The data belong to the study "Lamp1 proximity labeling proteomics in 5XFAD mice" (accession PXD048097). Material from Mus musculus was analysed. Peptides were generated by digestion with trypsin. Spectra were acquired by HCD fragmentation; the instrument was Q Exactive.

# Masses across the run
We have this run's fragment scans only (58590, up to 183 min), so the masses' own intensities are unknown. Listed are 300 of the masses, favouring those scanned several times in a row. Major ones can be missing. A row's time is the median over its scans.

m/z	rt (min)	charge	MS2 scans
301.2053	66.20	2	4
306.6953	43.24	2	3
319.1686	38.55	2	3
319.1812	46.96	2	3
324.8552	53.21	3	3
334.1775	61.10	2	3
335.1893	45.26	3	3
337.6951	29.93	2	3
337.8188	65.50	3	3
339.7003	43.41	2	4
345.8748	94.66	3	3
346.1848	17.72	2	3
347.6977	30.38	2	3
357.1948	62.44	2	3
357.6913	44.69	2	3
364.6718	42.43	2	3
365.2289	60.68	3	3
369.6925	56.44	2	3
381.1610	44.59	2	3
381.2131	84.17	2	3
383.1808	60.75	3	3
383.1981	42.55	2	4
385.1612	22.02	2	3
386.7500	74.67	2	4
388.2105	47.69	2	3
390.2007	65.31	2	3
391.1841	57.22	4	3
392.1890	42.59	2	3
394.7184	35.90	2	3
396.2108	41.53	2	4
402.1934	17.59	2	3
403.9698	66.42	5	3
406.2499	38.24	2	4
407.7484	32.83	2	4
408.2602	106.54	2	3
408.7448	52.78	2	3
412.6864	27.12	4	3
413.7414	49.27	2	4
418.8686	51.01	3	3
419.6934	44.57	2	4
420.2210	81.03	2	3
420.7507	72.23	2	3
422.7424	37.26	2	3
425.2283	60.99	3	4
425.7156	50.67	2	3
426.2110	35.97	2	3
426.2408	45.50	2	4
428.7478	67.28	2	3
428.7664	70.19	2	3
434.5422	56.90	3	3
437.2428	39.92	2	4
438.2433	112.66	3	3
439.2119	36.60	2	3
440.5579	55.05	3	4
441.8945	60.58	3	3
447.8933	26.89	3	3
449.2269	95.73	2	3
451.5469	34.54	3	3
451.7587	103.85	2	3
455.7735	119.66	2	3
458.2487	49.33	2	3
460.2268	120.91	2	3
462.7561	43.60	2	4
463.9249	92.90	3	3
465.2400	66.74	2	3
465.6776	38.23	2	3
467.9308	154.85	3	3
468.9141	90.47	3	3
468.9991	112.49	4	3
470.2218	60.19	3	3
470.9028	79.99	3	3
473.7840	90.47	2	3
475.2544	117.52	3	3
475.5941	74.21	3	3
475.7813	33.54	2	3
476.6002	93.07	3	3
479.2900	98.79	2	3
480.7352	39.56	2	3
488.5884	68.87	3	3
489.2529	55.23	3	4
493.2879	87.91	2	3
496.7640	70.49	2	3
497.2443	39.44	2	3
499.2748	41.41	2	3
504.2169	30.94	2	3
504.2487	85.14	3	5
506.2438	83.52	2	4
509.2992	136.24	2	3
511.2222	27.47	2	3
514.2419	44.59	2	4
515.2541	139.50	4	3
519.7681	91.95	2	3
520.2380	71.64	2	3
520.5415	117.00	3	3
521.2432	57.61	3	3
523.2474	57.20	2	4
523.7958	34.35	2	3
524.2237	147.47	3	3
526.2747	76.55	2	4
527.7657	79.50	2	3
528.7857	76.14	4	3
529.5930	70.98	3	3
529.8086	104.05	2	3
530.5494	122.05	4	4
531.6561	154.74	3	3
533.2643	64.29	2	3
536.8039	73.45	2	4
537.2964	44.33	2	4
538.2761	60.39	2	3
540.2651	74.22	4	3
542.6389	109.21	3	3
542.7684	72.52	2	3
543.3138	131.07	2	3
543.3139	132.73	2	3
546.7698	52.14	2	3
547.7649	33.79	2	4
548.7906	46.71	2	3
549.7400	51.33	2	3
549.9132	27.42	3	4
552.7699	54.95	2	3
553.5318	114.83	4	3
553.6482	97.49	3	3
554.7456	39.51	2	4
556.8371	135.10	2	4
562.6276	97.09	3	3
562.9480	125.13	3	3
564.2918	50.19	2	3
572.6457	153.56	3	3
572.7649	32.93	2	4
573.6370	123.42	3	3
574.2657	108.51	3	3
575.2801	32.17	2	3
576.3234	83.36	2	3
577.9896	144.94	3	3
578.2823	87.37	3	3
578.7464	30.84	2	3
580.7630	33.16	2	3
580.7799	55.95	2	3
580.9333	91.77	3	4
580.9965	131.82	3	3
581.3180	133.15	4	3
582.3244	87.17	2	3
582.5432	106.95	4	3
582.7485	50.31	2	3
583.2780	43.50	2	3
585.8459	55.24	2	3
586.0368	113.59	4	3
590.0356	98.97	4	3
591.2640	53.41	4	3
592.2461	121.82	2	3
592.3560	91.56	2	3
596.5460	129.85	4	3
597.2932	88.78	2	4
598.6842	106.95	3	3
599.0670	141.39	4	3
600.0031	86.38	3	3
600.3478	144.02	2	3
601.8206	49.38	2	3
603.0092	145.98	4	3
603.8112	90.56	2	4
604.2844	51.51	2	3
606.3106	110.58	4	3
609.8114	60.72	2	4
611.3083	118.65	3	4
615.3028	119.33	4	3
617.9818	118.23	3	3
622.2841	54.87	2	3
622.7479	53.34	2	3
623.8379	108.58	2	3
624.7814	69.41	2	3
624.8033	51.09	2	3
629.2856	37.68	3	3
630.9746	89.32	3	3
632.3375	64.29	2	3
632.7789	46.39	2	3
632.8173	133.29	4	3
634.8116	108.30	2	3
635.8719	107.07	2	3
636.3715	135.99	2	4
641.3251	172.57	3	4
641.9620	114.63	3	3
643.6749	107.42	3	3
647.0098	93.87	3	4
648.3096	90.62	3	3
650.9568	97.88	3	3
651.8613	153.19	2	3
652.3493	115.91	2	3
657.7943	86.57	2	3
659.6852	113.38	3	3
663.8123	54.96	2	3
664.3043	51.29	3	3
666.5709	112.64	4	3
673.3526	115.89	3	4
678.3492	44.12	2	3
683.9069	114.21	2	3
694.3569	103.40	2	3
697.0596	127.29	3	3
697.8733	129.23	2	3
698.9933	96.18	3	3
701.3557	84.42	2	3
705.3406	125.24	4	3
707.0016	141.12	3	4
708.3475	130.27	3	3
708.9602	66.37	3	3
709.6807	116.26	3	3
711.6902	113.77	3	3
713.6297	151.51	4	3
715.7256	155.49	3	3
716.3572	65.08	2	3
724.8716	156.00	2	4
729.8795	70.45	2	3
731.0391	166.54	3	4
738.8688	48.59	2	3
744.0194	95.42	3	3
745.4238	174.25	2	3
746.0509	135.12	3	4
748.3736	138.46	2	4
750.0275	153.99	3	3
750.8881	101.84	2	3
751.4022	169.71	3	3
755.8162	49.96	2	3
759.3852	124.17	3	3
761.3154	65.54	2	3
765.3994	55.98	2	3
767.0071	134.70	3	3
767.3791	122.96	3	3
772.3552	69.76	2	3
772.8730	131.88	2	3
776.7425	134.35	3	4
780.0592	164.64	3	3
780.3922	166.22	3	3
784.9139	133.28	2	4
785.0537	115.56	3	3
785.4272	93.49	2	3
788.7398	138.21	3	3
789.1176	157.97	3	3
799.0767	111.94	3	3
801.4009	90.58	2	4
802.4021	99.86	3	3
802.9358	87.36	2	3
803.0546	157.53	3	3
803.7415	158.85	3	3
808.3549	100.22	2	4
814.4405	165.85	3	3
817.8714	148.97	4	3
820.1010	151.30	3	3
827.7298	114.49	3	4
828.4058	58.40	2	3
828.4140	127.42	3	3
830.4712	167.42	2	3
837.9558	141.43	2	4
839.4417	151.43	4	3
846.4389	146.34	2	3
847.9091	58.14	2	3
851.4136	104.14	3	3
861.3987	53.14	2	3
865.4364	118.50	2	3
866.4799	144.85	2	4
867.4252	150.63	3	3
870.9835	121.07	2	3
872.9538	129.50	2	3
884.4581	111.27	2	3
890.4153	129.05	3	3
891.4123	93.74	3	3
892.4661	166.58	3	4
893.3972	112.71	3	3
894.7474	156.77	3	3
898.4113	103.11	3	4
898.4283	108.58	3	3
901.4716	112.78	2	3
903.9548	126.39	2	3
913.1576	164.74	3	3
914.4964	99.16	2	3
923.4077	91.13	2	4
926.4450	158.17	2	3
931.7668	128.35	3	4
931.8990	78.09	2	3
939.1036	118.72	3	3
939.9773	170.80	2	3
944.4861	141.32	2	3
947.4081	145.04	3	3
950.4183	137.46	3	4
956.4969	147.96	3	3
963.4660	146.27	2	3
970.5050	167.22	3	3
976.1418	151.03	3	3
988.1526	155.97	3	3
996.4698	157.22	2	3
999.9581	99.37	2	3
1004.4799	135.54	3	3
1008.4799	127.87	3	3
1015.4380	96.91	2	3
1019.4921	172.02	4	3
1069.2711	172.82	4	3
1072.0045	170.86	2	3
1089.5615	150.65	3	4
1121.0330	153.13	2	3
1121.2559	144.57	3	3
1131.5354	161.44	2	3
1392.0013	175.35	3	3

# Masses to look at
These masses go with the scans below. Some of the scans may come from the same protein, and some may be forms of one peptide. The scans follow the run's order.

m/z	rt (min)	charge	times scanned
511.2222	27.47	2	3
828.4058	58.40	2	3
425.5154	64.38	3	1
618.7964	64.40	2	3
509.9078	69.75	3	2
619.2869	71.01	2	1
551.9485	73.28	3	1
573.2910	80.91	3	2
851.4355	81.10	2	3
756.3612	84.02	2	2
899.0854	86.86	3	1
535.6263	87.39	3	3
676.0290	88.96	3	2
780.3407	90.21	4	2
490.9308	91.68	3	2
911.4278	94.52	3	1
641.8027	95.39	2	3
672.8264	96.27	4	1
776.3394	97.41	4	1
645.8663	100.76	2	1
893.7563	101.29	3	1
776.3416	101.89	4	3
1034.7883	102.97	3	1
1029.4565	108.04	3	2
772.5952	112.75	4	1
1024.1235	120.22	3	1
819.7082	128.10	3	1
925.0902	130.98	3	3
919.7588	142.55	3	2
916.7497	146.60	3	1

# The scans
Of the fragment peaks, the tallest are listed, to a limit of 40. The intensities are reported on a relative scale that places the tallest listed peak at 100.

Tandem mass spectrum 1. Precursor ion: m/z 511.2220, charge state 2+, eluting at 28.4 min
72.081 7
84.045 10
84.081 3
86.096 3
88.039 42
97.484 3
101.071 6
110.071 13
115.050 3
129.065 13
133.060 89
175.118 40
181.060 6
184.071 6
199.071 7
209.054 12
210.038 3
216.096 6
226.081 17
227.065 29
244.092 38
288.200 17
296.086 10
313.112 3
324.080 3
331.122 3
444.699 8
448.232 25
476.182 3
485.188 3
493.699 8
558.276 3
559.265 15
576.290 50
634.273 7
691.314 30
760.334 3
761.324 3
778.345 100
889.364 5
Peptide: DQSDQC[Carbamidomethyl]LR
Assignment confidence: 99%
Not ruled out: n/a
Protein: Methylcrotonoyl-CoA carboxylase subunit alpha, mitochondrial (Mccc1, Q99MR8)
Matched peaks: y1 = 175.118, y2 = 288.200, y3 = 448.232, y4 = 576.290, y5 = 691.314, y6 = 778.345, b2 = 244.092, b3 = 331.122, y4-H2O = 558.276, y4-NH3 = 559.265, y6-H2O = 760.334, y6-NH3 = 761.324, y7-H2O^2 = 444.699, b2-H2O = 226.081, b2-NH3 = 227.065, b3-H2O = 313.112, a1 = 88.039, a2 = 216.096, immonium Q-NH3 = 84.045, immonium L/I = 86.096, immonium Q = 101.071

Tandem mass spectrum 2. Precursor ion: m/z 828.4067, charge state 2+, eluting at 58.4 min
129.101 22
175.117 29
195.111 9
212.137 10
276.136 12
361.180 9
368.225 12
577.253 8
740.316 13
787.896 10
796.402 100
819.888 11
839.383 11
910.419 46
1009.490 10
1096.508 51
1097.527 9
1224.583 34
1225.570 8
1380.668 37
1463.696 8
Peptide: KM[Oxidation]GVQSVAVYSEADR
Assignment confidence: 99%
Not ruled out: n/a
Protein: Methylcrotonoyl-CoA carboxylase subunit alpha, mitochondrial (Mccc1, Q99MR8)
Matched peaks: y1 = 175.117, y3 = 361.180, y5 = 577.253, y6 = 740.316, y7 = 839.383, y8 = 910.419, y9 = 1009.490, y10 = 1096.508, y11 = 1224.583, y13 = 1380.668, b2 = 276.136, y14-CH4SO = 1463.696, b2-CH4SO = 212.137, b4-CH4SO = 368.225, precursor-CH4SO^2 = 796.402, precursor-NH3^2 = 819.888

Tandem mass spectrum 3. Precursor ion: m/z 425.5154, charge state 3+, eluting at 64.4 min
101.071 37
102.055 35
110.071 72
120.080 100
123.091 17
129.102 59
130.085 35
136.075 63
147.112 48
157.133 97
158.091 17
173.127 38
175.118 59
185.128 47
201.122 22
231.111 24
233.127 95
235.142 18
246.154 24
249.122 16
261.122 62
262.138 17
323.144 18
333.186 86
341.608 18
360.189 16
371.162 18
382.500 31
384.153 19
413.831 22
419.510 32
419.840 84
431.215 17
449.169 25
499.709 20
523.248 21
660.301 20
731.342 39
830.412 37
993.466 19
Peptide: EFQEQLESAR and a calcium ion in place of two protons (+37.947 Da), position not fixed by the fragments
Assignment confidence: 40%
Not ruled out: n/a
Protein: Methylcrotonoyl-CoA carboxylase subunit alpha, mitochondrial (Mccc1, Q99MR8), if the peptide is right
Matched peaks: y1 = 175.118, y2 = 246.154, y3 = 333.186, y8^2 = 499.709, y9^3 = 382.500, y1-NH3 = 158.091, a1 = 102.055, a2 = 249.122, precursor-H2O^3 = 419.510, precursor-NH3^3 = 419.840, immonium Q = 101.071, immonium F = 120.080

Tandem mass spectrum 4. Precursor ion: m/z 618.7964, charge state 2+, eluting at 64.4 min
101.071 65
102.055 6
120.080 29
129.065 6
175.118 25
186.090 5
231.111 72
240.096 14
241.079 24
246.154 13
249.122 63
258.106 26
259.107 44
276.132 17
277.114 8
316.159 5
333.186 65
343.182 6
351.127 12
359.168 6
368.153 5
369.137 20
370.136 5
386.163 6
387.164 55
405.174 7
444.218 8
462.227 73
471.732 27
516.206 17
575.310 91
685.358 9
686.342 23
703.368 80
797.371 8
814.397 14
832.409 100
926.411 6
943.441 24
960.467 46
Peptide: EFQEQLESAR
Assignment confidence: 99%
Not ruled out: n/a
Protein: Methylcrotonoyl-CoA carboxylase subunit alpha, mitochondrial (Mccc1, Q99MR8)
Matched peaks: y1 = 175.118, y2 = 246.154, y3 = 333.186, y4 = 462.227, y5 = 575.310, y6 = 703.368, y7 = 832.409, y8 = 960.467, b2 = 277.114, b3 = 405.174, y3-NH3 = 316.159, y4-H2O = 444.218, y6-H2O = 685.358, y6-NH3 = 686.342, y6-H2O^2 = 343.182, y7-H2O = 814.397, y8-NH3 = 943.441, y8-H2O^2 = 471.732, b2-H2O = 259.107, b3-H2O = 387.164, b4-H2O = 516.206, a1 = 102.055, a2 = 249.122, internal QE-H2O = 240.096, internal QE = 258.106, internal FQ = 276.132, internal QEQ-H2O = 368.153, internal QEQ = 386.163, immonium Q = 101.071, immonium F = 120.080

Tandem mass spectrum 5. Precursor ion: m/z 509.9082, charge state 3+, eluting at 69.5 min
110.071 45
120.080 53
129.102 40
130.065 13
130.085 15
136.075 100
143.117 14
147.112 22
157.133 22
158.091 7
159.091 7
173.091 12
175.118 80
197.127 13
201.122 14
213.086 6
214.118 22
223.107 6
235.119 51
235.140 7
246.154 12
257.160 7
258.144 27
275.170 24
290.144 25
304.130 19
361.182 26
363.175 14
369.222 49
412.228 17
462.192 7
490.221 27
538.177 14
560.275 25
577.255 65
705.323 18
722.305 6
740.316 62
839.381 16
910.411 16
Relative to scan 2, this peptide measures about 128.10 Da lighter. Recurring here: scan 2's y1, y3, y5, y6, y7 and y8.
Peptide: M[Oxidation]GVQSVAVYSEADR
Assignment confidence: 99%
Not ruled out: n/a
Protein: Methylcrotonoyl-CoA carboxylase subunit alpha, mitochondrial (Mccc1, Q99MR8)
Matched peaks: y1 = 175.118, y2 = 290.144, y3 = 361.182, y4 = 490.221, y5 = 577.255, y6 = 740.316, y7 = 839.381, y8 = 910.411, b3 = 304.130, y1-NH3 = 158.091, y6-H2O = 722.305, internal SVA = 258.144, immonium Y = 136.075

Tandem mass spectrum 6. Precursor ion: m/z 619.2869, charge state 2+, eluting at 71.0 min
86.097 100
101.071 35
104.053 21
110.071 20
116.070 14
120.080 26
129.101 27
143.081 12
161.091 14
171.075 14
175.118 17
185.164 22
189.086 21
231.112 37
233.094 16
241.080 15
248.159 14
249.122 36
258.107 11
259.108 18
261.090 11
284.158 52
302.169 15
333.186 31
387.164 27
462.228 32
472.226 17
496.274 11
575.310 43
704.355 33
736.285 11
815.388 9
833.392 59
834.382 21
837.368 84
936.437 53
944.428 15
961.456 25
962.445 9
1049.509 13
Relative to scan 4, this peptide measures about 0.98 Da heavier. Shared peaks include scan 4's y1, y3, y4 and y5. Shifted by that mass: that scan's y6 to 704.355, y7 to 833.392, y8 to 961.456.
Peptide: EFQEQ[Deamidated]LESAR
Assignment confidence: 99%
Not ruled out: n/a
Protein: Methylcrotonoyl-CoA carboxylase subunit alpha, mitochondrial (Mccc1, Q99MR8)
Matched peaks: y1 = 175.118, y3 = 333.186, y4 = 462.228, y5 = 575.310, y6 = 704.355, y7 = 833.392, y8 = 961.456, y7-H2O = 815.388, y8-NH3 = 944.428, y8-H2O^2 = 472.226, b2-H2O = 259.108, b3-H2O = 387.164, a2 = 249.122, internal QE = 258.107, immonium L/I = 86.097, immonium Q = 101.071, immonium F = 120.080

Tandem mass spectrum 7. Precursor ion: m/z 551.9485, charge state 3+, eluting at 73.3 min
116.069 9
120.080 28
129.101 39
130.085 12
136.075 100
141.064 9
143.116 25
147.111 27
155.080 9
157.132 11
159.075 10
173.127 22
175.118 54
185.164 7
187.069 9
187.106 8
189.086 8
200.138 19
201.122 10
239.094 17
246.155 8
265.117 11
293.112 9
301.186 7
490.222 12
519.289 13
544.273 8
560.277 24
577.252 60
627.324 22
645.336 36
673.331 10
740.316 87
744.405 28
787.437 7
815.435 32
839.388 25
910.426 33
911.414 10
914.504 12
Against scan 2, this peptide measures about 1.98 Da lighter. Recurring here: scan 2's y1, y5, y6, y7 and y8.
Peptide: K[Methyl]MGVQSVAVYSEADR
Assignment confidence: 70%
Not ruled out: n/a
Protein: Methylcrotonoyl-CoA carboxylase subunit alpha, mitochondrial (Mccc1, Q99MR8), if the peptide is right
Matched peaks: y1 = 175.118, y4 = 490.222, y5 = 577.252, y6 = 740.316, y7 = 839.388, y8 = 910.426, b6 = 645.336, b7 = 744.405, b8 = 815.435, b9 = 914.504, b6-H2O = 627.324, internal AD-CO = 159.075, internal AD = 187.069, internal SV = 187.106, immonium Y = 136.075

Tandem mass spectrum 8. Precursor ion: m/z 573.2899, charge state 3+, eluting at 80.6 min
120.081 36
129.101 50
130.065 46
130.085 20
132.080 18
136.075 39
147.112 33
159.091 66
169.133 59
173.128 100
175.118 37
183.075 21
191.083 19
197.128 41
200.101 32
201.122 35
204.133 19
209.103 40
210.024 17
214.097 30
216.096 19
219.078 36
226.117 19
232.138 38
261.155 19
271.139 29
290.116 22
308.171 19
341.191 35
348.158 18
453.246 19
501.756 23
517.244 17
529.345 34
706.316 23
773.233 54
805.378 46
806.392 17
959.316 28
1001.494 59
Peptide: no peptide assigned

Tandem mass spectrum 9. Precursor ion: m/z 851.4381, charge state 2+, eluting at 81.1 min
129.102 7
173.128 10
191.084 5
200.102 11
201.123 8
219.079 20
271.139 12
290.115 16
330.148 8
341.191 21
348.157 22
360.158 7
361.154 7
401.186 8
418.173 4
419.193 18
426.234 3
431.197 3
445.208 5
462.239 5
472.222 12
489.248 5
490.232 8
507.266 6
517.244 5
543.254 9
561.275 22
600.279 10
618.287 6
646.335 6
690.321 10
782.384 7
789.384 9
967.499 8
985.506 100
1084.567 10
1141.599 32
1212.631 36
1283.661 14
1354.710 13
Peptide: SIM[Oxidation]AAAGVPVVEGYHGK
Assignment confidence: 99%
Not ruled out: n/a
Protein: Methylcrotonoyl-CoA carboxylase subunit alpha, mitochondrial (Mccc1, Q99MR8)
Matched peaks: y3 = 341.191, y6 = 690.321, y7 = 789.384, y9 = 985.506, y10 = 1084.567, y12 = 1212.631, y13 = 1283.661, y14 = 1354.710, b2 = 201.123, b3 = 348.157, b4 = 419.193, b5 = 490.232, b6 = 561.275, b7 = 618.287, b12 = 1141.599, y1-H2O = 129.102, y9-H2O = 967.499, b3-H2O = 330.148, b4-H2O = 401.186, b5-CH4SO = 426.234, b5-H2O = 472.222, b6-H2O = 543.254, b7-H2O = 600.279, a2 = 173.128, a5 = 462.239, internal M[Oxidation]A-CO = 191.084, internal AAG = 200.102, internal M[Oxidation]A = 219.079, internal AAAG = 271.139, internal M[Oxidation]AA = 290.115, internal M[Oxidation]AAA = 361.154

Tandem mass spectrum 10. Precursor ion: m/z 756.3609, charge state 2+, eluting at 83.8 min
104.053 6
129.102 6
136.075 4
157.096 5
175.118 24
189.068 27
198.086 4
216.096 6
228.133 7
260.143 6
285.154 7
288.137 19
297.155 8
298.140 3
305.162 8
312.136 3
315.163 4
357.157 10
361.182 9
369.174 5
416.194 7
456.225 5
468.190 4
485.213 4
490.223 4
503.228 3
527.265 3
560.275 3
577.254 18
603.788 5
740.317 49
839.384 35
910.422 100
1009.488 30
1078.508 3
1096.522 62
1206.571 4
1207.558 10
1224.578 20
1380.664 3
Relative to scan 5, this peptide measures about 16.00 Da lighter. Recurring here: that scan's y1, y3, y4, y5, y6, y7 and y8. Shifted by that mass: that scan's b3 to 288.137.
Peptide: MGVQSVAVYSEADR
Assignment confidence: 99%
Not ruled out: n/a
Protein: Methylcrotonoyl-CoA carboxylase subunit alpha, mitochondrial (Mccc1, Q99MR8)
Matched peaks: y1 = 175.118, y3 = 361.182, y4 = 490.223, y5 = 577.254, y6 = 740.317, y7 = 839.384, y8 = 910.422, y9 = 1009.488, y10 = 1096.522, y11 = 1224.578, y13 = 1380.664, b2 = 189.068, b3 = 288.137, b4 = 416.194, b5 = 503.228, y10-H2O = 1078.508, y11-H2O = 1206.571, y11-NH3 = 1207.558, y11-H2O^2 = 603.788, b5-H2O = 485.213, a3 = 260.143, internal GV-CO = 129.102, internal GV = 157.096, internal QS-H2O = 198.086, internal QS = 216.096, internal VQ = 228.133, internal GVQ = 285.154, internal VQS-H2O = 297.155, internal VQS = 315.163, immonium M = 104.053, immonium Y = 136.075

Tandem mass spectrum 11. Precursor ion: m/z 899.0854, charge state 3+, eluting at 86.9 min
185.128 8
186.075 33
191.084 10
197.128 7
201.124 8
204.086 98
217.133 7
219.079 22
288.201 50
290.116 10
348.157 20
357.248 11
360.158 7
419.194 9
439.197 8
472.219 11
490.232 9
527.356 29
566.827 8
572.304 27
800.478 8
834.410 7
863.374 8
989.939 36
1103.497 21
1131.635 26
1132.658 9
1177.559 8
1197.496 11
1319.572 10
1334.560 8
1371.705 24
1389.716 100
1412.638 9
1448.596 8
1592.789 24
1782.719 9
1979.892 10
Peptide: SIM[Oxidation]AAAGVPVVEGYHGKDQSDQC[Trioxidation]LR
Assignment confidence: 40%
Not ruled out: n/a
Protein: Methylcrotonoyl-CoA carboxylase subunit alpha, mitochondrial (Mccc1, Q99MR8), if the peptide is right
Matched peaks: y2 = 288.201, y3 = 439.197, y10 = 1197.496, y11 = 1334.560, y17^2 = 989.939, y20^2 = 1103.497, b2 = 201.124, b3 = 348.157, b4 = 419.194, b5 = 490.232, b5-H2O = 472.219, internal M[Oxidation]AA = 290.116

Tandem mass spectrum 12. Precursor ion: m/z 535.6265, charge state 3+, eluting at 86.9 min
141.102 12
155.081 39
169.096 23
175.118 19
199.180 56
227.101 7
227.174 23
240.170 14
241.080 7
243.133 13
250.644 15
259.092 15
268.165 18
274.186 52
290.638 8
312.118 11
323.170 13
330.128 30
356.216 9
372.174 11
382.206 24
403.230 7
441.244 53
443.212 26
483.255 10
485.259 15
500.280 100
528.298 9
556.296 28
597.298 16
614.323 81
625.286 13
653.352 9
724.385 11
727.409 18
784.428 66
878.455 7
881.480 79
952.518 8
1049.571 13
Peptide: IIEEAPAPGINPEVR
Assignment confidence: 99%
Not ruled out: n/a
Protein: Methylcrotonoyl-CoA carboxylase subunit alpha, mitochondrial (Mccc1, Q99MR8)
Matched peaks: y1 = 175.118, y2 = 274.186, y3 = 403.230, y4 = 500.280, y4^2 = 250.644, y5 = 614.323, y6 = 727.409, y7 = 784.428, y8 = 881.480, y8^2 = 441.244, y9 = 952.518, y10 = 1049.571, b2 = 227.174, b3 = 356.216, b4 = 485.259, b5 = 556.296, b6 = 653.352, b7 = 724.385, b9 = 878.455, y4-NH3 = 483.255, y5-NH3 = 597.298, a2 = 199.180, a5 = 528.298, internal AP-CO = 141.102, internal PG = 155.081, internal AP = 169.096, internal PE = 227.101, internal EE-H2O = 241.080, internal IE = 243.133, internal EE = 259.092, internal PGI = 268.165, internal EEA-H2O = 312.118, internal PAPG = 323.170, internal EEA = 330.128, internal IEE = 372.174, internal PGIN = 382.206, internal IEEA = 443.212

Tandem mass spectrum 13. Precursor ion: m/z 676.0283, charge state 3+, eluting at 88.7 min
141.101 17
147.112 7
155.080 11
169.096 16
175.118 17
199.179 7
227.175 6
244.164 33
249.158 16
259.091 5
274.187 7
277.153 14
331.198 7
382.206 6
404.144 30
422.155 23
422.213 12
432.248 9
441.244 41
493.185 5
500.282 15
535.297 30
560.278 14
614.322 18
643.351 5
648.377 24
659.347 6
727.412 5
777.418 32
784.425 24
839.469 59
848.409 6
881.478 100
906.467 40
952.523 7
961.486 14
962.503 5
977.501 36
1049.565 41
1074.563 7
Relative to scan 12, this peptide measures about 421.21 Da heavier. The peaks in common include scan 12's y4, y5, y6, y7, y8, y8^2, y9 and y10. Shifted by that mass: that scan's b2 to 648.377 (b5 here), b3 to 777.418 (b6 here), b4 to 906.467 (b7 here), b5 to 977.501 (b8 here), b6 to 1074.563 (b9 here).
Peptide: HQK[Formyl]IIEEAPAPGINPEVR
Assignment confidence: 85%
Not ruled out: n/a
Protein: Methylcrotonoyl-CoA carboxylase subunit alpha, mitochondrial (Mccc1, Q99MR8)
Matched peaks: y1 = 175.118, y2 = 274.187, y4 = 500.282, y5 = 614.322, y6 = 727.412, y7 = 784.425, y8 = 881.478, y8^2 = 441.244, y9 = 952.523, y10 = 1049.565, b3 = 422.213, b4 = 535.297, b5 = 648.377, b6 = 777.418, b7 = 906.467, b8 = 977.501, b9 = 1074.563, y8-H2O^2 = 432.248, internal AP-CO = 141.101, internal PG = 155.080, internal AP = 169.096, internal II-CO = 199.179, internal II = 227.175, internal EE = 259.091, internal PGIN = 382.206

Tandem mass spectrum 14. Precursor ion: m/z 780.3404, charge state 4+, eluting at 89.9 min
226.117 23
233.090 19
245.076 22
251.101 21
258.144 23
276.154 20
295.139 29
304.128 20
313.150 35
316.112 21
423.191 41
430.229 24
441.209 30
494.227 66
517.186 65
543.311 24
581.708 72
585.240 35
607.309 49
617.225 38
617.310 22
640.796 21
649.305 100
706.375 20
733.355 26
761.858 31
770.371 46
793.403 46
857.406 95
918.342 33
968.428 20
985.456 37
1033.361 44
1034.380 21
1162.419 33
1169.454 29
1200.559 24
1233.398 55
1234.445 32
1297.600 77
Peptide: NSMHVDM[Dioxidation]ADEAYSIGPAPSQQSYLAM[Oxidation]EK
Assignment confidence: 45%
Not ruled out: NSM[Dioxidation]HVDMADEAYSIGPAPSQQSYLAM[Oxidation]EK, probability 40%
Protein: Methylcrotonoyl-CoA carboxylase subunit alpha, mitochondrial (Mccc1, Q99MR8)
Matched peaks, taking the likeliest candidate: y2 = 276.154, y3 = 423.191, y4 = 494.227, y5 = 607.309, y6 = 770.371, y7 = 857.406, y8 = 985.456, y10 = 1200.559, y11 = 1297.600, y11^2 = 649.305, y13^2 = 733.355, y14^2 = 761.858, b8 = 918.342, b9 = 1033.361, b9^2 = 517.186, b10 = 1162.419, b10^2 = 581.708, b11^2 = 617.225, y2-H2O = 258.144, y4-CH4SO = 430.229, y5-CH4SO = 543.311, y6-CH4SO = 706.375, y7-CH4SO = 793.403, y8-NH3 = 968.428, y11-CH4SO^2 = 617.310, y11-NH3^2 = 640.796, internal GPA = 226.117, internal YS-H2O = 233.090, internal DE = 245.076, internal YS = 251.101, internal PSQ-H2O = 295.139, internal PSQ = 313.150, internal ADE = 316.112, internal PSQQ = 441.209

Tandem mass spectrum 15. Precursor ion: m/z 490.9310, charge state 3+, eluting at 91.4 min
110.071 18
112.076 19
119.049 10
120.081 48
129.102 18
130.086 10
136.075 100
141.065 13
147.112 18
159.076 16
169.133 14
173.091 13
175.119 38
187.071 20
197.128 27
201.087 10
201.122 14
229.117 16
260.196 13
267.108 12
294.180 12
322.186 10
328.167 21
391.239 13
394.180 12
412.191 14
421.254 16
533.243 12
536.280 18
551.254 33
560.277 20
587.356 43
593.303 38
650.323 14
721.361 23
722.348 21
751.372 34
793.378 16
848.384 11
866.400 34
Peptide: EHAGK[Formyl]IGYPVMIK
Assignment confidence: 90%
Not ruled out: n/a
Protein: Methylcrotonoyl-CoA carboxylase subunit alpha, mitochondrial (Mccc1, Q99MR8)
Matched peaks: y1 = 147.112, y2 = 260.196, y3 = 391.239, y5 = 587.356, y5^2 = 294.180, b2 = 267.108, b5 = 551.254, b7 = 721.361, y1-H2O = 129.102, y1-NH3 = 130.086, b5-H2O = 533.243, internal PVM = 328.167, immonium H = 110.071, immonium Y = 136.075

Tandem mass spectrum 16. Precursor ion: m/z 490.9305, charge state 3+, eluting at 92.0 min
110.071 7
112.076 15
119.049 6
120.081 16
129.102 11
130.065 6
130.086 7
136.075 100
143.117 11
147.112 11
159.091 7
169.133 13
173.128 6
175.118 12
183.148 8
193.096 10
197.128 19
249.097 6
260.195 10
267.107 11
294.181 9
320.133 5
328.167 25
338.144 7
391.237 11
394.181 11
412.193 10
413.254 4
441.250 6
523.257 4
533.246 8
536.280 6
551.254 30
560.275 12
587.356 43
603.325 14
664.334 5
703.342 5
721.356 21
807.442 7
The same precursor as scan 15. Recurring here: that scan's b2, b5, b7, y1, y2, y3, y5 and y5^2.
Peptide: EHAGK[Formyl]IGYPVMIK
Assignment confidence: 90%
Not ruled out: n/a
Protein: Methylcrotonoyl-CoA carboxylase subunit alpha, mitochondrial (Mccc1, Q99MR8)
Matched peaks: y1 = 147.112, y2 = 260.195, y3 = 391.237, y5 = 587.356, y5^2 = 294.181, y7 = 807.442, b2 = 267.107, b3 = 338.144, b5 = 551.254, b6 = 664.334, b7 = 721.356, y1-H2O = 129.102, y1-NH3 = 130.086, b2-H2O = 249.097, b3-H2O = 320.133, b5-H2O = 533.246, b7-H2O = 703.342, a5 = 523.257, internal PV-CO = 169.133, internal PV = 197.128, internal PVM = 328.167, internal PVMI = 441.250, immonium H = 110.071, immonium Y = 136.075

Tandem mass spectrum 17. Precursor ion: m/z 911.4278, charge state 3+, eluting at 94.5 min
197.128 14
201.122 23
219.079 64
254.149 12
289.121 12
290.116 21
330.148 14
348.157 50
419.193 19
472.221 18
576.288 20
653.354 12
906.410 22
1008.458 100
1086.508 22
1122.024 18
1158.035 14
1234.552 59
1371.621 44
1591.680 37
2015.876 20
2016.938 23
Peptide: SIM[Oxidation]AAAGVPVVEGYHGK[Formyl]DQSDQC[Carbamidomethyl]LR
Assignment confidence: 40%
Not ruled out: n/a
Protein: Methylcrotonoyl-CoA carboxylase subunit alpha, mitochondrial (Mccc1, Q99MR8), if the peptide is right
Matched peaks: y4 = 576.288, y7 = 906.410, y10 = 1234.552, y11 = 1371.621, y13 = 1591.680, y17^2 = 1008.458, y19^2 = 1086.508, y20^2 = 1122.024, b2 = 201.122, b3 = 348.157, b4 = 419.193, b3-H2O = 330.148, b5-H2O = 472.221, b8-CH4SO = 653.354, internal VP = 197.128, internal M[Oxidation]A = 219.079, internal GVP = 254.149, internal M[Oxidation]AA = 290.116

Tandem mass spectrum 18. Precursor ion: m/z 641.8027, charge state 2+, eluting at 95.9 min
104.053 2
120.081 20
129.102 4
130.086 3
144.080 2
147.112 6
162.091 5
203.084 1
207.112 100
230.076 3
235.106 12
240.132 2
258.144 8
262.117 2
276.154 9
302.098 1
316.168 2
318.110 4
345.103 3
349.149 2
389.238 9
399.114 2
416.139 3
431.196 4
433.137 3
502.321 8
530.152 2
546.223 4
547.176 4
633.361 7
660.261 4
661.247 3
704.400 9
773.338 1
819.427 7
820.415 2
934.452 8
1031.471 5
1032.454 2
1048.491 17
Peptide: SFNDDAMLIEK
Assignment confidence: 99%
Not ruled out: n/a
Protein: Methylcrotonoyl-CoA carboxylase subunit alpha, mitochondrial (Mccc1, Q99MR8)
Matched peaks: y1 = 147.112, y2 = 276.154, y3 = 389.238, y4 = 502.321, y5 = 633.361, y6 = 704.400, y7 = 819.427, y8 = 934.452, y9 = 1048.491, b2 = 235.106, b3 = 349.149, y1-H2O = 129.102, y1-NH3 = 130.086, y2-H2O = 258.144, y9-NH3 = 1031.471, a2 = 207.112, internal AM = 203.084, internal ND = 230.076, internal FN = 262.117, internal DDA = 302.098, internal AML = 316.168, internal DAM = 318.110, internal NDD = 345.103, internal NDDA = 416.139, internal DAML = 431.196, internal DDAM = 433.137, immonium M = 104.053, immonium F = 120.081

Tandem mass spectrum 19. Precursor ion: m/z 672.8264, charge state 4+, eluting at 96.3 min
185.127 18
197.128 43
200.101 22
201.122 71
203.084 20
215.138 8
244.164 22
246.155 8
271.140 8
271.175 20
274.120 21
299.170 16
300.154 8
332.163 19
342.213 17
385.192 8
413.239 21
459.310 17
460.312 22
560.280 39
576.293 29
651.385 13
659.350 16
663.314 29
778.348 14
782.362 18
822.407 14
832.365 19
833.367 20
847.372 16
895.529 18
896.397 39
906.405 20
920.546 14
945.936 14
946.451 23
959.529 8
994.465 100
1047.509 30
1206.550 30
Peptide: SIMAAAGVPVVEGYHGKDQSDQC[Carbamidomethyl]LR
Assignment confidence: 90%
Not ruled out: n/a
Protein: Methylcrotonoyl-CoA carboxylase subunit alpha, mitochondrial (Mccc1, Q99MR8)
Matched peaks: y4 = 576.293, y6 = 778.348, y7 = 906.405, y10 = 1206.550, y15^2 = 896.397, y16^2 = 945.936, y17^2 = 994.465, y17^3 = 663.314, b2 = 201.122, b3 = 332.163, y2-NH3 = 271.175, b4-H2O = 385.192, internal VP = 197.128, internal AAG = 200.101, internal MA = 203.084, internal AAAG = 271.140, internal C[Carbamidomethyl]L = 274.120, internal AAGV = 299.170

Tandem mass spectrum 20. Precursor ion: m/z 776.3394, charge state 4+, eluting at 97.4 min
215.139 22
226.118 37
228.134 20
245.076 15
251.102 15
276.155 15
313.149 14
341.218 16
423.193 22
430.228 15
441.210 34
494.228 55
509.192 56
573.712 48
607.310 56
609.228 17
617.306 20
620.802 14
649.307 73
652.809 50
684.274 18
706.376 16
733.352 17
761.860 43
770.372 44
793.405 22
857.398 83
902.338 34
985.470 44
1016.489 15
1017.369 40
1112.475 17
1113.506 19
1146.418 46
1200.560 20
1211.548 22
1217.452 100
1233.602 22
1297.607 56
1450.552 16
Peptide: NSMHVDM[Oxidation]ADEAYSIGPAPSQQSYLAM[Oxidation]EK
Assignment confidence: 90%
Not ruled out: NSM[Oxidation]HVDMADEAYSIGPAPSQQSYLAM[Oxidation]EK, probability 5%
Protein: Methylcrotonoyl-CoA carboxylase subunit alpha, mitochondrial (Mccc1, Q99MR8)
Matched peaks, taking the likeliest candidate: y2 = 276.155, y3 = 423.193, y4 = 494.228, y5 = 607.310, y6 = 770.372, y7 = 857.398, y8 = 985.470, y9 = 1113.506, y10 = 1200.560, y11 = 1297.607, y11^2 = 649.307, y13^2 = 733.352, y14^2 = 761.860, b6 = 684.274, b8 = 902.338, b9 = 1017.369, b9^2 = 509.192, b10 = 1146.418, b10^2 = 573.712, b11 = 1217.452, b11^2 = 609.228, y4-CH4SO = 430.228, y6-CH4SO = 706.376, y7-CH4SO = 793.405, y11-CH4SO = 1233.602, y11-CH4SO^2 = 617.306, internal GPA = 226.118, internal DE = 245.076, internal YS = 251.102, internal PSQ = 313.149, internal PSQQ = 441.210

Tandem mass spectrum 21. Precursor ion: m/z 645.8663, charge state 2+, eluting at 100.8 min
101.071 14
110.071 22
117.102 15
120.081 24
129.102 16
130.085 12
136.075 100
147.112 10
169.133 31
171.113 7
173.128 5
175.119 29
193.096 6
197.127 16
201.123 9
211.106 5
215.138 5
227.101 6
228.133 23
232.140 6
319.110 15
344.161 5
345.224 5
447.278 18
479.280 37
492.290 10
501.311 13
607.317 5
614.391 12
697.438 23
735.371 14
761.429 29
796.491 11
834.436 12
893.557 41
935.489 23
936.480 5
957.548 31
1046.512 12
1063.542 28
Peptide: IGYPVM[Oxidation]IK[Formyl]AVR
Assignment confidence: 90%
Not ruled out: n/a
Protein: Methylcrotonoyl-CoA carboxylase subunit alpha, mitochondrial (Mccc1, Q99MR8)
Matched peaks: y1 = 175.119, y3 = 345.224, y4 = 501.311, y5 = 614.391, y6 = 761.429, y8 = 957.548, y8^2 = 479.280, b2 = 171.113, y8-CH4SO = 893.557, y8-CH4SO^2 = 447.278, internal PVM[Oxidation] = 344.161, immonium Y = 136.075

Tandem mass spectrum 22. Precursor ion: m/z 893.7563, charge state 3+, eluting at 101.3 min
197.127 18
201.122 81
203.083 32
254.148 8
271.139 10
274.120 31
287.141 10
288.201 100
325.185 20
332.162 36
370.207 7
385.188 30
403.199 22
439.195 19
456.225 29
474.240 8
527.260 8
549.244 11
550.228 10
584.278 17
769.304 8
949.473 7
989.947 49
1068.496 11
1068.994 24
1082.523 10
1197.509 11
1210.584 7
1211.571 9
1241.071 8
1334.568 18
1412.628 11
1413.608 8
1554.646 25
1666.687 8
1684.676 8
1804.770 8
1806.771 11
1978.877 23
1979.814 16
Peptide: SIMAAAGVPVVEGYHGKDQSDQC[Trioxidation]LR
Assignment confidence: 40%
Not ruled out: n/a
Protein: Methylcrotonoyl-CoA carboxylase subunit alpha, mitochondrial (Mccc1, Q99MR8), if the peptide is right
Matched peaks: y2 = 288.201, y3 = 439.195, y6 = 769.304, y10 = 1197.509, y11 = 1334.568, y13 = 1554.646, y17 = 1978.877, y17^2 = 989.947, b2 = 201.122, b3 = 332.162, b4 = 403.199, b5 = 474.240, y4-H2O = 549.244, y4-NH3 = 550.228, b4-H2O = 385.188, b5-H2O = 456.225, b6-H2O = 527.260, b7-H2O = 584.278, internal VP = 197.127, internal MA = 203.083, internal GVP = 254.148, internal AAAG = 271.139, internal MAA = 274.120, internal AGVP = 325.185

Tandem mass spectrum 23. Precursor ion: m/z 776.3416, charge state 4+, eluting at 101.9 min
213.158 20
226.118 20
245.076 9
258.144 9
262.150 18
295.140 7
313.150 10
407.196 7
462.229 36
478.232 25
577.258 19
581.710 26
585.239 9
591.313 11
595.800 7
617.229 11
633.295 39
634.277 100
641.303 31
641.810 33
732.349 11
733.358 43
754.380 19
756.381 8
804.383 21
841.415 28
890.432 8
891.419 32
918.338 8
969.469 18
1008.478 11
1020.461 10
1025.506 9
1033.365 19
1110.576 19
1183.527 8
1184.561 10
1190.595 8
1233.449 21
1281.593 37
Peptide: NSM[Oxidation]HVDM[Oxidation]ADEAYSIGPAPSQQSYLAMEK
Assignment confidence: 90%
Not ruled out: n/a
Protein: Methylcrotonoyl-CoA carboxylase subunit alpha, mitochondrial (Mccc1, Q99MR8)
Matched peaks: y3 = 407.196, y4 = 478.232, y5 = 591.313, y6 = 754.380, y7 = 841.415, y8 = 969.469, y10 = 1184.561, y11 = 1281.593, y11^2 = 641.303, b5 = 585.239, b8 = 918.338, b9 = 1033.365, b10^2 = 581.710, b11 = 1233.449, b11^2 = 617.229, y2-H2O = 258.144, internal GPA = 226.118, internal PSQ-H2O = 295.140, internal PSQ = 313.150, y11^2 iso1 = 641.810

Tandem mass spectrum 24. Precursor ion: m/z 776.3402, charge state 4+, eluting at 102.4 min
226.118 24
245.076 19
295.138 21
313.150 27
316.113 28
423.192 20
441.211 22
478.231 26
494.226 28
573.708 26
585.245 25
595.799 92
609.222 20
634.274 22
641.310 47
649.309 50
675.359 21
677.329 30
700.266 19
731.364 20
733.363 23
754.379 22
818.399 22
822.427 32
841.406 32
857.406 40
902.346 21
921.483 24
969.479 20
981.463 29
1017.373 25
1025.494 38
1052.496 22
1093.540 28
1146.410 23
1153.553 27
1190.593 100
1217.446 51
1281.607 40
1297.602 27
The same precursor as scan 20, but 5 min later. A modification may sit on another residue here, which would move the fragments between the two sites. The peaks in common include that scan's b11, b11^2, y3, y4, y7, y11, y11^2 and y13^2.
Peptide: NSM[Oxidation]HVDMADEAYSIGPAPSQQSYLAM[Oxidation]EK
Assignment confidence: 90%
Not ruled out: n/a
Protein: Methylcrotonoyl-CoA carboxylase subunit alpha, mitochondrial (Mccc1, Q99MR8)
Matched peaks: y3 = 423.192, y4 = 494.226, y7 = 857.406, y11 = 1297.602, y11^2 = 649.309, y13^2 = 733.363, y15^2 = 818.399, b5 = 585.245, b6 = 700.266, b8 = 902.346, b9 = 1017.373, b10 = 1146.410, b10^2 = 573.708, b11 = 1217.446, b11^2 = 609.222, internal GPA = 226.118, internal PSQ-H2O = 295.138, internal PSQ = 313.150, internal ADE = 316.113, internal PSQQ = 441.211

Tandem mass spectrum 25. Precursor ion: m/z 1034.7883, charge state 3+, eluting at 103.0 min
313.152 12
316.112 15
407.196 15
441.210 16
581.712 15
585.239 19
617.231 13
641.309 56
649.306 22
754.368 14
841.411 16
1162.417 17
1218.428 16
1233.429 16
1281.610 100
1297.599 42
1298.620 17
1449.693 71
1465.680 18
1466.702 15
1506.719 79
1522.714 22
Same neutral mass as scan 23, in a different charge state. The peaks in common include scan 23's b10^2, b11, b11^2, y3, y6, y7, y11 and y11^2.
Peptide: NSM[Oxidation]HVDM[Oxidation]ADEAYSIGPAPSQQSYLAMEK
Assignment confidence: 90%
Not ruled out: n/a
Protein: Methylcrotonoyl-CoA carboxylase subunit alpha, mitochondrial (Mccc1, Q99MR8)
Matched peaks: y3 = 407.196, y6 = 754.368, y7 = 841.411, y11 = 1281.610, y11^2 = 641.309, y13 = 1449.693, y14 = 1506.719, b5 = 585.239, b10 = 1162.417, b10^2 = 581.712, b11 = 1233.429, b11^2 = 617.231, internal PSQ = 313.152, internal ADE = 316.112, internal PSQQ = 441.210

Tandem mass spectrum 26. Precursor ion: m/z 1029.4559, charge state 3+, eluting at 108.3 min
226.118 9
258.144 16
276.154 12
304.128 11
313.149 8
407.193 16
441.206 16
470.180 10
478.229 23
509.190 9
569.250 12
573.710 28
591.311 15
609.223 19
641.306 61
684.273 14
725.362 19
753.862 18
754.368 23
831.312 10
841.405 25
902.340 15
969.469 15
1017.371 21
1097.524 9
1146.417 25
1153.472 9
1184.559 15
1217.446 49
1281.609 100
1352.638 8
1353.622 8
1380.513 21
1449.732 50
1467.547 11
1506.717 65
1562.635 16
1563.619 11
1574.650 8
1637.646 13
Against scan 20, the neutral mass is about 15.98 Da lighter. The peaks in common include scan 20's b8, b9, b9^2, b10, b10^2, b11, b11^2 and y2. Moved by the same mass: scan 20's y7 to 841.405, y8 to 969.469, y9 to 1097.524, y10 to 1184.559, y11 to 1281.609.
Peptide: NSMHVDM[Oxidation]ADEAYSIGPAPSQQSYLAMEK
Assignment confidence: 99%
Not ruled out: n/a
Protein: Methylcrotonoyl-CoA carboxylase subunit alpha, mitochondrial (Mccc1, Q99MR8)
Matched peaks: y2 = 276.154, y3 = 407.193, y4 = 478.229, y5 = 591.311, y6 = 754.368, y7 = 841.405, y8 = 969.469, y9 = 1097.524, y10 = 1184.559, y11 = 1281.609, y11^2 = 641.306, y12 = 1352.638, y13^2 = 725.362, y14 = 1506.717, y14^2 = 753.862, b4 = 470.180, b5 = 569.250, b6 = 684.273, b7 = 831.312, b8 = 902.340, b9 = 1017.371, b9^2 = 509.190, b10 = 1146.417, b10^2 = 573.710, b11 = 1217.446, b11^2 = 609.223, b12 = 1380.513, b13 = 1467.547, b15 = 1637.646, y2-H2O = 258.144, b14-H2O = 1562.635, b14-NH3 = 1563.619, internal GPA = 226.118, internal PSQ = 313.149, internal PSQQ = 441.206

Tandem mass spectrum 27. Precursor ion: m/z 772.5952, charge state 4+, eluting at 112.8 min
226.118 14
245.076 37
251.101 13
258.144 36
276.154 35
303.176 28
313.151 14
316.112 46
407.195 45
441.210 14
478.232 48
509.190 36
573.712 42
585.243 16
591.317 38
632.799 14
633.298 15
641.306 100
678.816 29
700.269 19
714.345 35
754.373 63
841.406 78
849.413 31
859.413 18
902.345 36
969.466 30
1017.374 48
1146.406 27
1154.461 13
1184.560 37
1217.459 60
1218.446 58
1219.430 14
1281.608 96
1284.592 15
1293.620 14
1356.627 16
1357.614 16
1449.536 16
Peptide: NSM[Oxidation]HVDMADEAYSIGPAPSQQSYLAMEK as its M+1 isotope
Assignment confidence: 95%
Not ruled out: n/a
Protein: Methylcrotonoyl-CoA carboxylase subunit alpha, mitochondrial (Mccc1, Q99MR8)
Matched peaks: y2 = 276.154, y3 = 407.195, y4 = 478.232, y5 = 591.317, y6 = 754.373, y7 = 841.406, y8 = 969.466, y10 = 1184.560, y11 = 1281.608, y11^2 = 641.306, b5 = 585.243, b6 = 700.269, b8 = 902.345, b9 = 1017.374, b9^2 = 509.190, b10 = 1146.406, b10^2 = 573.712, b11 = 1217.459, y2-H2O = 258.144, y11-NH3^2 = 632.799, b13-H2O = 1449.536, internal GPA = 226.118, internal DE = 245.076, internal YS = 251.101, internal PSQ = 313.151, internal ADE = 316.112, internal PSQQ = 441.210, y11-NH3^2 iso1 = 633.298

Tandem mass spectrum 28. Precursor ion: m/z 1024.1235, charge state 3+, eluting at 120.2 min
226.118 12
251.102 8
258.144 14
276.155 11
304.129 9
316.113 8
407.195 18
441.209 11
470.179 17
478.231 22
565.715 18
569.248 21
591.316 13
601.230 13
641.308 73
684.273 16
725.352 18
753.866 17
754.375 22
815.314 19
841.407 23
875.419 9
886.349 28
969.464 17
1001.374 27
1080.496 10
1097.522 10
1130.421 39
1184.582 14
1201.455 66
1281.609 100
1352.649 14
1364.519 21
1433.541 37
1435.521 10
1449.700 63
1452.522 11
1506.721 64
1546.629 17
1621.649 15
Against scan 26, the neutral mass is about 16.00 Da lighter. Shared peaks include that scan's y8, y9, y11, y11^2, y12, y13^2, y14 and y14^2. Moved by the same mass, divided by the ion's charge: scan 26's b7 to 815.314, b8 to 886.349, b9 to 1001.374, b10 to 1130.421, b10^2 to 565.715.
Peptide: NSMHVDMADEAYSIGPAPSQQSYLAMEK
Assignment confidence: 99%
Not ruled out: n/a
Protein: Methylcrotonoyl-CoA carboxylase subunit alpha, mitochondrial (Mccc1, Q99MR8)
Matched peaks: y2 = 276.155, y3 = 407.195, y4 = 478.231, y5 = 591.316, y6 = 754.375, y7 = 841.407, y8 = 969.464, y9 = 1097.522, y11 = 1281.609, y11^2 = 641.308, y12 = 1352.649, y13 = 1449.700, y13^2 = 725.352, y14 = 1506.721, y14^2 = 753.866, b4 = 470.179, b5 = 569.248, b6 = 684.273, b7 = 815.314, b8 = 886.349, b9 = 1001.374, b10 = 1130.421, b10^2 = 565.715, b11 = 1201.455, b11^2 = 601.230, b12 = 1364.519, b15 = 1621.649, y2-H2O = 258.144, y9-NH3 = 1080.496, b13-H2O = 1433.541, b14-H2O = 1546.629, internal GPA = 226.118, internal YS = 251.102, internal ADE = 316.113, internal PSQQ = 441.209

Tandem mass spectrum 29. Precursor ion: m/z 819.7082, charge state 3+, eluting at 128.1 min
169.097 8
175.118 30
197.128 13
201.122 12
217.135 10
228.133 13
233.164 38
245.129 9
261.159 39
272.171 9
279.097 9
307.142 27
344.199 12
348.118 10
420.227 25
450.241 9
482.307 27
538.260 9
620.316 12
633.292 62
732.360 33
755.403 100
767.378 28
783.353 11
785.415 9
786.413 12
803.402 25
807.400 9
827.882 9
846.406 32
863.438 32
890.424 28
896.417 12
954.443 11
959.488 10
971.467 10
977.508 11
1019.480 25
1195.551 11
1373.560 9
Peptide: QAIHPGYGFLSENM[Oxidation]EFAELC[Carbamidomethyl]K
Assignment confidence: 90%
Not ruled out: n/a
Protein: Methylcrotonoyl-CoA carboxylase subunit alpha, mitochondrial (Mccc1, Q99MR8)
Matched peaks: y2 = 307.142, y3 = 420.227, y5 = 620.316, y7 = 896.417, y11 = 1373.560, b4 = 450.241, b7 = 767.378, b9 = 971.467, b9-NH3 = 954.443

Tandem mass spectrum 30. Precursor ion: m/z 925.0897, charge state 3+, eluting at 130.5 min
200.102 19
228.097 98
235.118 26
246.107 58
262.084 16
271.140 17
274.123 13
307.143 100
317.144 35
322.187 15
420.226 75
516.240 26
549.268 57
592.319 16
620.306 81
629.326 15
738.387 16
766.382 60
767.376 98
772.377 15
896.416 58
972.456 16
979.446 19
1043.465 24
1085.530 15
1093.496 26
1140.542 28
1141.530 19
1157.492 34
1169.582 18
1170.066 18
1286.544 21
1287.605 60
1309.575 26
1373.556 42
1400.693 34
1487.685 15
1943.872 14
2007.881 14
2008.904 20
Against scan 29, this peptide measures about 316.14 Da heavier. Shared peaks include scan 29's y2, y3, y5, y7 and y11. Shifted by that mass: scan 29's b4 to 766.382 (b8 here), b9 to 1287.605 (b13 here).
Peptide: SSAAQAIHPGYGFLSENM[Oxidation]EFAELC[Carbamidomethyl]K
Assignment confidence: 99%
Not ruled out: n/a
Protein: Methylcrotonoyl-CoA carboxylase subunit alpha, mitochondrial (Mccc1, Q99MR8)
Matched peaks: y2 = 307.143, y3 = 420.226, y4 = 549.268, y5 = 620.306, y6 = 767.376, y7 = 896.416, y9 = 1157.492, y10 = 1286.544, y11 = 1373.556, y17 = 2007.881, b3 = 246.107, b4 = 317.144, b6 = 516.240, b7 = 629.326, b8 = 766.382, b12 = 1140.542, b13 = 1287.605, b14 = 1400.693, y9-CH4SO = 1093.496, y11-CH4SO = 1309.575, y17-CH4SO = 1943.872, b3-H2O = 228.097, a8 = 738.387, internal AQ = 200.102, internal HP = 235.118, internal NM[Oxidation] = 262.084, internal AAQ = 271.140, internal LC[Carbamidomethyl] = 274.123, internal AIH = 322.187

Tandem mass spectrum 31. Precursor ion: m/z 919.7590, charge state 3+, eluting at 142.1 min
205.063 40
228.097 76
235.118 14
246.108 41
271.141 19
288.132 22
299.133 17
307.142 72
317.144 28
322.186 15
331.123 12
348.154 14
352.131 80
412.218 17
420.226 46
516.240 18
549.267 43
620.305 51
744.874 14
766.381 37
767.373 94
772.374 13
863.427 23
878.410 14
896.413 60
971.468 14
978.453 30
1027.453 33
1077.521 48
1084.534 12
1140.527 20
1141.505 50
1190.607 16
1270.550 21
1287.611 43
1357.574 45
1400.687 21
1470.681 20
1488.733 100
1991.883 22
Compared with scan 30, this peptide measures about 15.99 Da lighter. Shared peaks include that scan's b13, b14, y2, y3, y4, y5, y6 and y7. Shifted by that mass: that scan's y9 to 1141.505, y10 to 1270.550, y11 to 1357.574, y17 to 1991.883.
Peptide: SSAAQAIHPGYGFLSENMEFAELC[Carbamidomethyl]K
Assignment confidence: 99%
Not ruled out: n/a
Protein: Methylcrotonoyl-CoA carboxylase subunit alpha, mitochondrial (Mccc1, Q99MR8)
Matched peaks: y2 = 307.142, y3 = 420.226, y4 = 549.267, y5 = 620.305, y6 = 767.373, y7 = 896.413, y8 = 1027.453, y9 = 1141.505, y10 = 1270.550, y11 = 1357.574, y17 = 1991.883, b3 = 246.108, b4 = 317.144, b6 = 516.240, b8 = 766.381, b9 = 863.427, b12 = 1140.527, b13 = 1287.611, b14 = 1400.687, y7-H2O = 878.410, b3-H2O = 228.097, b4-H2O = 299.133, internal HP = 235.118, internal AAQ = 271.141, internal AIH = 322.186, internal SEN = 331.123, internal EFA = 348.154
Probably co-isolated: M[Oxidation]GFPSNIVDSAAENMIK (2+), giving b2 = 205.063, b3 = 352.131, y9 = 978.453, y10 = 1077.521, y11 = 1190.607, y14 = 1488.733

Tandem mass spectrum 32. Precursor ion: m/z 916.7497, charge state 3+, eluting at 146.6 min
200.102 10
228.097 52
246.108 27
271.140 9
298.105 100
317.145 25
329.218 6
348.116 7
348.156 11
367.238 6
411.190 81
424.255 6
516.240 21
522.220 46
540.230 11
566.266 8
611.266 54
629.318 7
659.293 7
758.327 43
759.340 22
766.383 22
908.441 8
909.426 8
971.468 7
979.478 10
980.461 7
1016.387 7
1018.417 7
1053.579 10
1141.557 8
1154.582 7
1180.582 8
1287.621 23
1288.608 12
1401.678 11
Compared with scan 31, the neutral mass is about 9.03 Da lighter. Recurring here: scan 31's b3, b4, b6, b8 and b13. Shifted by that mass: scan 31's y2 to 298.105, y3 to 411.190, y4 to 540.230, y5 to 611.266, y8 to 1018.417.
Peptide: SSAAQAIHPGYGFLSENMEFAELC[Trioxidation]K
Assignment confidence: 90%
Not ruled out: n/a
Protein: Methylcrotonoyl-CoA carboxylase subunit alpha, mitochondrial (Mccc1, Q99MR8)
Matched peaks: y2 = 298.105, y3 = 411.190, y4 = 540.230, y5 = 611.266, y6 = 758.327, y8 = 1018.417, b3 = 246.108, b4 = 317.145, b6 = 516.240, b7 = 629.318, b8 = 766.383, b13 = 1287.621, y4-H2O = 522.220, b3-H2O = 228.097, internal AQ = 200.102, internal AAQ = 271.140, internal EFA = 348.156

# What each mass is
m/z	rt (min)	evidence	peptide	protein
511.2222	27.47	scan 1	DQSDQC[Carbamidomethyl]LR	Mccc1
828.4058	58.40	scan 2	KM[Oxidation]GVQSVAVYSEADR	Mccc1
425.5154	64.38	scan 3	EFQEQLESAR + a calcium ion in place of two protons (+37.947 Da) (site open) (only a guess)	Mccc1, if the peptide is right
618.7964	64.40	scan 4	EFQEQLESAR	Mccc1
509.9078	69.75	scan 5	M[Oxidation]GVQSVAVYSEADR	Mccc1
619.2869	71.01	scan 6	EFQEQ[Deamidated]LESAR	Mccc1
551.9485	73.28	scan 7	K[Methyl]MGVQSVAVYSEADR (uncertain)	Mccc1, if the peptide is right
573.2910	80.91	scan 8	unassigned	-
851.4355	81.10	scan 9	SIM[Oxidation]AAAGVPVVEGYHGK	Mccc1
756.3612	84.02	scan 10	MGVQSVAVYSEADR	Mccc1
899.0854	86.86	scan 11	SIM[Oxidation]AAAGVPVVEGYHGKDQSDQC[Trioxidation]LR (only a guess)	Mccc1, if the peptide is right
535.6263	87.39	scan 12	IIEEAPAPGINPEVR	Mccc1
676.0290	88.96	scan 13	HQK[Formyl]IIEEAPAPGINPEVR	Mccc1
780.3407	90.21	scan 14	NSMHVDM[Dioxidation]ADEAYSIGPAPSQQSYLAM[Oxidation]EK (site uncertain)	Mccc1
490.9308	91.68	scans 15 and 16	EHAGK[Formyl]IGYPVMIK	Mccc1
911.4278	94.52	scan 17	SIM[Oxidation]AAAGVPVVEGYHGK[Formyl]DQSDQC[Carbamidomethyl]LR (only a guess)	Mccc1, if the peptide is right
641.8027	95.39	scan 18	SFNDDAMLIEK	Mccc1
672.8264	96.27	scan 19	SIMAAAGVPVVEGYHGKDQSDQC[Carbamidomethyl]LR	Mccc1
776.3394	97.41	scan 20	NSMHVDM[Oxidation]ADEAYSIGPAPSQQSYLAM[Oxidation]EK (site uncertain)	Mccc1
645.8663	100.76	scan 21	IGYPVM[Oxidation]IK[Formyl]AVR	Mccc1
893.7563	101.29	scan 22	SIMAAAGVPVVEGYHGKDQSDQC[Trioxidation]LR (only a guess)	Mccc1, if the peptide is right
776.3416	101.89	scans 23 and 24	NSM[Oxidation]HVDM[Oxidation]ADEAYSIGPAPSQQSYLAMEK	Mccc1
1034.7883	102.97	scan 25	NSM[Oxidation]HVDM[Oxidation]ADEAYSIGPAPSQQSYLAMEK	Mccc1
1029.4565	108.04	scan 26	NSMHVDM[Oxidation]ADEAYSIGPAPSQQSYLAMEK	Mccc1
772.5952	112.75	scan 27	NSM[Oxidation]HVDMADEAYSIGPAPSQQSYLAMEK as its M+1 isotope	Mccc1
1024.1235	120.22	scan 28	NSMHVDMADEAYSIGPAPSQQSYLAMEK	Mccc1
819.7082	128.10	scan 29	QAIHPGYGFLSENM[Oxidation]EFAELC[Carbamidomethyl]K	Mccc1
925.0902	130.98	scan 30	SSAAQAIHPGYGFLSENM[Oxidation]EFAELC[Carbamidomethyl]K	Mccc1
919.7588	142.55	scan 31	SSAAQAIHPGYGFLSENMEFAELC[Carbamidomethyl]K	Mccc1
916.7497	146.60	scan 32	SSAAQAIHPGYGFLSENMEFAELC[Trioxidation]K	Mccc1

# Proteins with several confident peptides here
- Scans 1, 2, 4, 5, 6, 9, 10, 12, 13, 14, 15, 16, 18, 19, 20, 21, 23, 24, 25, 26, 27, 28, 29, 30, 31 and 32: 14 peptides of Methylcrotonoyl-CoA carboxylase subunit alpha, mitochondrial (Mccc1, Q99MR8). These scans cover residues 66-108, 115-139, 164-204, 219-228, 234-244 and 278-295 of its 717 residues. Scans 3, 7, 11, 17 and 22 may belong here too.